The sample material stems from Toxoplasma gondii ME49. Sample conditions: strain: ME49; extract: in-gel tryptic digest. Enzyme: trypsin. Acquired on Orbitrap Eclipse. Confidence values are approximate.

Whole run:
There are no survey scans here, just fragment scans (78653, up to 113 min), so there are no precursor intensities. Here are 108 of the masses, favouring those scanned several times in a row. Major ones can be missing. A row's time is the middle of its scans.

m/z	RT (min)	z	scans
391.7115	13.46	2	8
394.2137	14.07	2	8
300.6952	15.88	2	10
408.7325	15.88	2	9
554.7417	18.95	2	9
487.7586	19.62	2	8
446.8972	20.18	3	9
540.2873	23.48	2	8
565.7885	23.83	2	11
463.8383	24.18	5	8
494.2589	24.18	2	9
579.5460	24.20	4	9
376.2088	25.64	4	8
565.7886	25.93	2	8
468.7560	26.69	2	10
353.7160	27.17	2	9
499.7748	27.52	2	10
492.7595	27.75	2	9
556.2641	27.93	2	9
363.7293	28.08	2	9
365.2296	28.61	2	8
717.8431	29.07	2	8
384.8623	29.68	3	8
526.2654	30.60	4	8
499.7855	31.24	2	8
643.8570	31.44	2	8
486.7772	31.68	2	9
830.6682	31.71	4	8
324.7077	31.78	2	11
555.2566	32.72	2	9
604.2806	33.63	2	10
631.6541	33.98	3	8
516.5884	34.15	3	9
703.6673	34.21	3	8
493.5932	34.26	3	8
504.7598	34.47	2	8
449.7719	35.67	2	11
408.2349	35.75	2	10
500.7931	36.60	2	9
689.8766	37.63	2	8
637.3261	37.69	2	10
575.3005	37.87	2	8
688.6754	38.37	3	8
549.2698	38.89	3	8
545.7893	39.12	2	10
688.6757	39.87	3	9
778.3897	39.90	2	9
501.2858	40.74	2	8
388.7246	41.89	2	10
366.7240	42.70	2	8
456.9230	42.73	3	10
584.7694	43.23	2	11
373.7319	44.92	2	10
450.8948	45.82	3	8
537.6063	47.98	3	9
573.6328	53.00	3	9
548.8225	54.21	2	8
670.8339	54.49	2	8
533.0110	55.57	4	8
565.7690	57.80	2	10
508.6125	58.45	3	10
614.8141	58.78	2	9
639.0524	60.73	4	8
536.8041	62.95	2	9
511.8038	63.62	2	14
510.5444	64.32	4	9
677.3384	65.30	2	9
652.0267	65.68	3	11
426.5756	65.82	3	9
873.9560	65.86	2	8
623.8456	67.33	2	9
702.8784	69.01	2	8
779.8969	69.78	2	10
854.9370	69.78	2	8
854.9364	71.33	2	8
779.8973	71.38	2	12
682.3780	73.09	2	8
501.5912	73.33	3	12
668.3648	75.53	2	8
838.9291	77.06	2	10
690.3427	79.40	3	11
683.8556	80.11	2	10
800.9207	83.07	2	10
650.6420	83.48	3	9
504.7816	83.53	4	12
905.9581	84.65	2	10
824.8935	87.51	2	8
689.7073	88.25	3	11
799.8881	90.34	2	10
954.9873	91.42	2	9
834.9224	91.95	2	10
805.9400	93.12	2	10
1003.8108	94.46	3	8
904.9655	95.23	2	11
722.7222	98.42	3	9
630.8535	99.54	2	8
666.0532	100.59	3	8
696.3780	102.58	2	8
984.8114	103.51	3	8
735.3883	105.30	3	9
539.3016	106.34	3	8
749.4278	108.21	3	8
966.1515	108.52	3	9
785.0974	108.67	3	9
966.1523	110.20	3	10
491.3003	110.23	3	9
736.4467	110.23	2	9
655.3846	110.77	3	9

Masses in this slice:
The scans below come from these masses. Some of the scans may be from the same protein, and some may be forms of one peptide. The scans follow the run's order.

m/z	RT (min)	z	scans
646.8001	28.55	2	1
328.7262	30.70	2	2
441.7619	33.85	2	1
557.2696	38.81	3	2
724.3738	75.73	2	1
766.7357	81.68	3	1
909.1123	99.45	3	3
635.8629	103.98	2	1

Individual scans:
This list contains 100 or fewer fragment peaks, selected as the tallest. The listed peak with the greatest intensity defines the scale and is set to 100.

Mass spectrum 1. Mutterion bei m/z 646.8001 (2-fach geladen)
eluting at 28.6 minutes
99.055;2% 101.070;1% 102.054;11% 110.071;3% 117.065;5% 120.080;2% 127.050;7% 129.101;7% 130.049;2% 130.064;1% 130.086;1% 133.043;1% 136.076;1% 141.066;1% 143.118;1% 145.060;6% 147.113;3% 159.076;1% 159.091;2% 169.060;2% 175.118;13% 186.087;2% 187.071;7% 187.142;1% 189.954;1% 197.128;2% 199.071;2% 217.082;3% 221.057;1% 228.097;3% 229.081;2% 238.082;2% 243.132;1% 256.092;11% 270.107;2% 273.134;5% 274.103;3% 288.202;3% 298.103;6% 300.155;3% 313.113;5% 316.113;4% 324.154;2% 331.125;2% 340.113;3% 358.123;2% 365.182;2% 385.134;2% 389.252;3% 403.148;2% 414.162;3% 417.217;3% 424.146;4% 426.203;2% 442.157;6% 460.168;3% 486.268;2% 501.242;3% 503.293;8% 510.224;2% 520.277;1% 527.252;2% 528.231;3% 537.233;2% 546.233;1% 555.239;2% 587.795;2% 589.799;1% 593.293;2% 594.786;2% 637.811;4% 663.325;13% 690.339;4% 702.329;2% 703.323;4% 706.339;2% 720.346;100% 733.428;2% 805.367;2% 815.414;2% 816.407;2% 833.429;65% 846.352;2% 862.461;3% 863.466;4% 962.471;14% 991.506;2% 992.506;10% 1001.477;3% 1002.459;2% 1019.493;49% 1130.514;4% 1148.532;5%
Fragment ions: y1 = 175.118 | y2 = 288.202 | y3 = 389.252 | y4 = 503.293 | y5 = 663.325 | y6 = 720.346 | y7 = 833.429 | y7^2 = 417.217 | y8 = 962.471 | y9 = 1019.493 | y10 = 1148.532 | b2 = 145.060 | b3 = 274.103 | b4 = 331.125 | b5 = 460.168 | y4-17 = 486.268 | y6-18 = 702.329 | y6-17 = 703.323 | y7-18 = 815.414 | y7-17 = 816.407 | y9-18 = 1001.477 | y9-17 = 1002.459 | y9-18^2 = 501.242 | y10-18 = 1130.514 | b2-18 = 127.050 | b3-18 = 256.092 | b4-18 = 313.113 | b5-18 = 442.157 | b6-18 = 555.239 | a2 = 117.065 | int. EG-28 = 159.076 | int. EG-18 = 169.060 | int. EG = 187.071 | int. SE-18 = 199.071 | int. SE = 217.082 | int. EL = 243.132 | int. EGE-18 = 298.103 | int. GEL = 300.155 | int. EGE = 316.113 | int. SEGE = 403.148 | imm E = 102.054 | imm C(cam) = 133.043
Candidate: GSEGELGC(+57.02)NTLR, probability 99%

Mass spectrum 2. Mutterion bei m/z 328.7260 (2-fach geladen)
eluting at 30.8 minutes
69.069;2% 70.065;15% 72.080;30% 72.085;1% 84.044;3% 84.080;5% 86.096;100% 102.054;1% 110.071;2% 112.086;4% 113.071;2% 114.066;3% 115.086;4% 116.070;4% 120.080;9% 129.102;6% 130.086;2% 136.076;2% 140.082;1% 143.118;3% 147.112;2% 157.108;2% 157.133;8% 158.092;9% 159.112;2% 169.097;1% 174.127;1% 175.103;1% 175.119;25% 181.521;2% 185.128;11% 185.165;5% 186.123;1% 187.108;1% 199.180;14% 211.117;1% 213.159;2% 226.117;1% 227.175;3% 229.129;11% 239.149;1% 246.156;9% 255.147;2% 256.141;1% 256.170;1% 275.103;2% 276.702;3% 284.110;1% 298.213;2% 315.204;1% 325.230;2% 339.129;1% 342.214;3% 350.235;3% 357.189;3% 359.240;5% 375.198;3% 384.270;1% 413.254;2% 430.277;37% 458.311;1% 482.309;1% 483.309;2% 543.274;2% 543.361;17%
Fragment ions: no assignments
Candidate: none found

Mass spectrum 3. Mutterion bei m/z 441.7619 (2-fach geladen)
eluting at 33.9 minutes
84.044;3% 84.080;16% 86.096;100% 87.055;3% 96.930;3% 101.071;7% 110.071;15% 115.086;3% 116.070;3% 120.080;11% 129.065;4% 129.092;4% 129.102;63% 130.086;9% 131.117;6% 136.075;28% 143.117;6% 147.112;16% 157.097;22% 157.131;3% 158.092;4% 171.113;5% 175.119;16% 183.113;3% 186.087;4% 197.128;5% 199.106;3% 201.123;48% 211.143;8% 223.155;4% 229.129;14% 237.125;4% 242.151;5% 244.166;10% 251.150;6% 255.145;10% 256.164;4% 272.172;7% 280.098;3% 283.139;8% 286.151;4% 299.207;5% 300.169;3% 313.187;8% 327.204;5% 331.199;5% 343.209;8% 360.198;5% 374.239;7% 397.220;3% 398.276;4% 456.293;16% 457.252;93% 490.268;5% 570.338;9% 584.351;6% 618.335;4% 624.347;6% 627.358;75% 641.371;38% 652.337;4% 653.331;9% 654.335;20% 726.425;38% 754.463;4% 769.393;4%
Fragment ions: y1 = 175.119 | y2 = 272.172 | y3 = 343.209 | y4 = 456.293 | y5 = 584.351 | y6 = 641.371 | y7 = 754.463 | b2 = 129.065 | b3 = 242.151 | y1-17 = 158.092 | y2-17 = 255.145 | y6-17 = 624.347 | a2 = 101.071 | int. QLA = 313.187 | imm Q-17 = 84.044 | imm L/I = 86.096
Candidate: AGLGQLAPR, probability 99%

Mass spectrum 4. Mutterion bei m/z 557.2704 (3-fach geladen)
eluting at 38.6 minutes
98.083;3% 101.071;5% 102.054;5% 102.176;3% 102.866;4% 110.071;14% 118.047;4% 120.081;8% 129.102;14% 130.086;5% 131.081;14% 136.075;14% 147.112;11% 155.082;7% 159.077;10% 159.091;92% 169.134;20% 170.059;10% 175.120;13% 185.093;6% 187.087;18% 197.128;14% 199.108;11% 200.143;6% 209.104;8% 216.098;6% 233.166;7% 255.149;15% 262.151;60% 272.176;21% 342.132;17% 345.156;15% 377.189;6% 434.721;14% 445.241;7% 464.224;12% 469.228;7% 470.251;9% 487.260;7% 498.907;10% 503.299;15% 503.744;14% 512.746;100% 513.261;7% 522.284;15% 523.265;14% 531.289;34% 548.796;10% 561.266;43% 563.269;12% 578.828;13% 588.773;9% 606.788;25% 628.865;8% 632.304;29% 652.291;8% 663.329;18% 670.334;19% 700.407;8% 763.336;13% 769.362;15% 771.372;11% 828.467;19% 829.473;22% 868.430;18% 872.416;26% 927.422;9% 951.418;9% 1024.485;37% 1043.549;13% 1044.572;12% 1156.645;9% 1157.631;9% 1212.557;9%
Fragment ions: y1 = 175.120 | y2 = 262.151 | y5 = 561.266 | y6 = 632.304 | y7 = 769.362 | y9 = 927.422 | y9^2 = 464.224 | y10 = 1024.485 | y10^2 = 512.746 | y11^2 = 563.269 | y12 = 1212.557 | y12^2 = 606.788 | y13^2 = 663.329 | b2 = 159.077 | b3 = 345.156 | y10-18^2 = 503.744 | a2 = 131.081 | int. PG = 155.082 | int. PS = 185.093 | int. TP = 199.108 | int. HA = 209.104 | imm H = 110.071 | imm W = 159.091
Candidate: SAWLSTPGTHAPSDSR, probability 99%

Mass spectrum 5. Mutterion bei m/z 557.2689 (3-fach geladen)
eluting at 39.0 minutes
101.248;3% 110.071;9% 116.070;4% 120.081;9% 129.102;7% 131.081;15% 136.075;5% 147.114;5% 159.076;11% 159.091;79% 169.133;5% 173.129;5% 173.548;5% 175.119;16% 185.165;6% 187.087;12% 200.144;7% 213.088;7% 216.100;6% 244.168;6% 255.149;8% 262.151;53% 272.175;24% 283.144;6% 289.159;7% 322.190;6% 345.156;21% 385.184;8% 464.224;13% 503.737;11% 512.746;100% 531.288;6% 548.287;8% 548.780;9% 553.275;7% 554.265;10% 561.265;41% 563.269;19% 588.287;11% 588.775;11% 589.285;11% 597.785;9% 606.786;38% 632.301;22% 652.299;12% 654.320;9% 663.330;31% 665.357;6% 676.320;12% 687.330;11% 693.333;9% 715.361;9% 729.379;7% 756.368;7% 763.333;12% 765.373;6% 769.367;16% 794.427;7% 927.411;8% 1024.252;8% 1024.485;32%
Same precursor as scan 4 and at about the same time. Recurring here: scan 4's y6, y7, y9^2, y10, y10^2, y11^2, y12^2 and y13^2.
Fragment ions: y1 = 175.119 | y2 = 262.151 | y5 = 561.265 | y6 = 632.301 | y7 = 769.367 | y7^2 = 385.184 | y9^2 = 464.224 | y10 = 1024.485 | y10^2 = 512.746 | y11^2 = 563.269 | y12^2 = 606.786 | y13^2 = 663.330 | y14^2 = 756.368 | b2 = 159.076 | b3 = 345.156 | y10-18^2 = 503.737 | y11-18^2 = 554.265 | y12-18^2 = 597.785 | y13-18^2 = 654.320 | a2 = 131.081 | imm H = 110.071 | imm W = 159.091
Candidate: SAWLSTPGTHAPSDSR, probability 99%

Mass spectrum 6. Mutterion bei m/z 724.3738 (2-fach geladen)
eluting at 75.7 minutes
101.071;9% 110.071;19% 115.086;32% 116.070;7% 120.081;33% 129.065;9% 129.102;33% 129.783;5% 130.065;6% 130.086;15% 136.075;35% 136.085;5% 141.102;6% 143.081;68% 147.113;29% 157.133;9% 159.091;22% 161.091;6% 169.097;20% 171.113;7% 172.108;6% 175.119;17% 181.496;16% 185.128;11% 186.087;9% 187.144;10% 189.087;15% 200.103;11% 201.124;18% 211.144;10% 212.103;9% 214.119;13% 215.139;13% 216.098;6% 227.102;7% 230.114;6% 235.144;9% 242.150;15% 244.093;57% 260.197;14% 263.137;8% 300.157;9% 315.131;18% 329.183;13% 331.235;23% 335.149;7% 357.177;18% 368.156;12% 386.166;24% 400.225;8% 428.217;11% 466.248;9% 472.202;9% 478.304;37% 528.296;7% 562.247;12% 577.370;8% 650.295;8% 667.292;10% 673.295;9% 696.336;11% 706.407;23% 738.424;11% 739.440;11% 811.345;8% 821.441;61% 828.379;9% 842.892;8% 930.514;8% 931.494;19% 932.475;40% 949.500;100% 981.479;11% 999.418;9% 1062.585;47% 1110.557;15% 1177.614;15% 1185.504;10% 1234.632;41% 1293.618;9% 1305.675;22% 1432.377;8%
Fragment ions: y1 = 147.113 | y2 = 260.197 | y3 = 331.235 | y4 = 478.304 | y5 = 577.370 | y6 = 706.407 | y7 = 821.441 | y8 = 949.500 | y9 = 1062.585 | y10 = 1177.614 | y11 = 1234.632 | y12 = 1305.675 | b2 = 143.081 | b3 = 214.119 | b5 = 386.166 | y1-18 = 129.102 | y1-17 = 130.086 | y8-18 = 931.494 | y8-17 = 932.475 | y8-18^2 = 466.248 | b5-18 = 368.156 | a2 = 115.086 | int. AG = 129.065 | int. AI-28 = 157.133 | int. AI = 185.128 | int. AAG = 200.103 | int. QD-28 = 216.098 | int. IQ = 242.150 | int. QD = 244.093 | int. AAGD = 315.131 | int. DIQ = 357.177 | int. DIQD = 472.202 | imm Q = 101.071 | imm F = 120.081
Candidate: AAAGDIQDEVFAIK, probability 99%

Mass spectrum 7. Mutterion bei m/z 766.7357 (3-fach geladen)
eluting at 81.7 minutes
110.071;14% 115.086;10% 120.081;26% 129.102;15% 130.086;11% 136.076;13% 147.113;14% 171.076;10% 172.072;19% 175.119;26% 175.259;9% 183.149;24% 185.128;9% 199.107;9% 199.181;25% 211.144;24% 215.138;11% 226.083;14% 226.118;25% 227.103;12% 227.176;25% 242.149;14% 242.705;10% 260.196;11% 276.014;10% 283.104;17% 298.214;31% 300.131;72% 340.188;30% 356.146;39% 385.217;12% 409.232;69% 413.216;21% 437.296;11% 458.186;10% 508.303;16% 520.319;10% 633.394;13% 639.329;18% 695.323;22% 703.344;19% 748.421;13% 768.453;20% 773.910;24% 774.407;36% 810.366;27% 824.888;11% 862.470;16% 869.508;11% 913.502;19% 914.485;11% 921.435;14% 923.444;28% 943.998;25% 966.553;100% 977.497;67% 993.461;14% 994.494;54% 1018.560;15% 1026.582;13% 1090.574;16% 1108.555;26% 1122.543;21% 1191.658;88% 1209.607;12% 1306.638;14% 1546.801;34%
Fragment ions: y1 = 175.119 | y3 = 409.232 | y4 = 508.303 | y6 = 768.453 | y7 = 869.508 | y8 = 966.553 | y10 = 1191.658 | y13 = 1546.801 | y13^2 = 773.910 | b2 = 172.072 | b3 = 300.131 | b4 = 413.216 | b3-17 = 283.104 | int. PLE = 340.188 | int. EPE = 356.146 | int. PLEPEE = 695.323 | imm H = 110.071 | imm F = 120.081 | y13^2 isotope = 774.407
Candidate: GNQLPLEPEEPQPTFLVPHR, probability 99%

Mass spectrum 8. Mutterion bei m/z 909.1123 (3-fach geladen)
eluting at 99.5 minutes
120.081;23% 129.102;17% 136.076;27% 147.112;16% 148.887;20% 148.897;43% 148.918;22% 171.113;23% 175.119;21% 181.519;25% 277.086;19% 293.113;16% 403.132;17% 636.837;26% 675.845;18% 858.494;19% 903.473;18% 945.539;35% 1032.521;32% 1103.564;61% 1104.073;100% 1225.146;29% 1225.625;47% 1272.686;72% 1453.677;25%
Fragment ions: y1 = 175.119 | y8 = 858.494 | y9 = 945.539 | y12 = 1272.686 | y12^2 = 636.837 | y17^2 = 903.473 | y20^2 = 1103.564 | y23^2 = 1225.146 | b2 = 277.086 | b13 = 1453.677 | b4-18 = 403.132 | int. LG = 171.113 | imm F = 120.081 | y20^2 isotope = 1104.073
Candidate: M(+15.99)EGSVPFRPFSAMPTESESLGALLR, probability 90%

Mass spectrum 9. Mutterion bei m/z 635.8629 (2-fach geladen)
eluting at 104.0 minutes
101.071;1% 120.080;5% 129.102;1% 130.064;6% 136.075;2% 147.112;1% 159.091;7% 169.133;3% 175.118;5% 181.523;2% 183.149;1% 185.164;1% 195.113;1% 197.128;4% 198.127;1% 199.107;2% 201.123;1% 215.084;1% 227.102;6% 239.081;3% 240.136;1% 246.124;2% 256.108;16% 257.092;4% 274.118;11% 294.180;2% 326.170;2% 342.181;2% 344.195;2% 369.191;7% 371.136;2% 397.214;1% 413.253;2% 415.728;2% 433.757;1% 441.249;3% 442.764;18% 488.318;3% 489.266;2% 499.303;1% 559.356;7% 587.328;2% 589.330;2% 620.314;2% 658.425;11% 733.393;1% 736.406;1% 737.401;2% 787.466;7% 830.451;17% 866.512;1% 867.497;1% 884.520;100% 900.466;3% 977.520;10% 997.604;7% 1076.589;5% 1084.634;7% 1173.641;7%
Fragment ions: y1 = 175.118 | y4 = 488.318 | y5 = 559.356 | y6 = 658.425 | y7 = 787.466 | y8 = 884.520 | y8^2 = 442.764 | y9 = 997.604 | y9^2 = 499.303 | y10 = 1084.634 | b2 = 274.118 | y8-18 = 866.512 | y8-17 = 867.497 | y8-18^2 = 433.757 | b2-18 = 256.108 | b3-18 = 369.191 | a2 = 246.124 | int. PE-28 = 199.107 | int. SI = 201.123 | int. PE = 227.102 | int. PEV = 326.170 | imm W = 159.091
Candidate: WSIPEVASLLR, probability 99%

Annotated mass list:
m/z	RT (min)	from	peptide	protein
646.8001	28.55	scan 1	GSEGELGC(+57.02)NTLR	Regulator of chromosome condensation (RCC1) repeat-containing protein (A0A125YUX3)
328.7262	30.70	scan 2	unlabelled	-
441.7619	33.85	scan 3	AGLGQLAPR	Regulator of chromosome condensation (RCC1) repeat-containing protein (A0A125YUX3)
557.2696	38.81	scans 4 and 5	SAWLSTPGTHAPSDSR	Endonuclease/exonuclease/phosphatase family protein (S8GHE5)
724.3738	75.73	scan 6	AAAGDIQDEVFAIK	Regulator of chromosome condensation (RCC1) repeat-containing protein (A0A125YUX3)
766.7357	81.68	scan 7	GNQLPLEPEEPQPTFLVPHR	Regulator of chromosome condensation (RCC1) repeat-containing protein (A0A125YUX3)
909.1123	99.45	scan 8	M(+15.99)EGSVPFRPFSAMPTESESLGALLR	Endonuclease/exonuclease/phosphatase family protein (S8GHE5)
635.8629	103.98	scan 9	WSIPEVASLLR	Endonuclease/exonuclease/phosphatase family protein (S8GHE5)

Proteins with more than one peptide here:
- Scans 1, 3, 6 and 7: 4 peptides of Regulator of chromosome condensation (RCC1) repeat-containing protein (TGME49_313860, A0A125YUX3). These scans cover residues 379-392, 1405-1413, 1506-1517 and 2061-2080 of its 2610 residues.
- Scans 4, 5, 8 and 9: 3 peptides of Endonuclease/exonuclease/phosphatase family protein (TGME49_288800, S8GHE5). These scans cover residues 296-320, 472-487 and 777-787 of its 842 residues.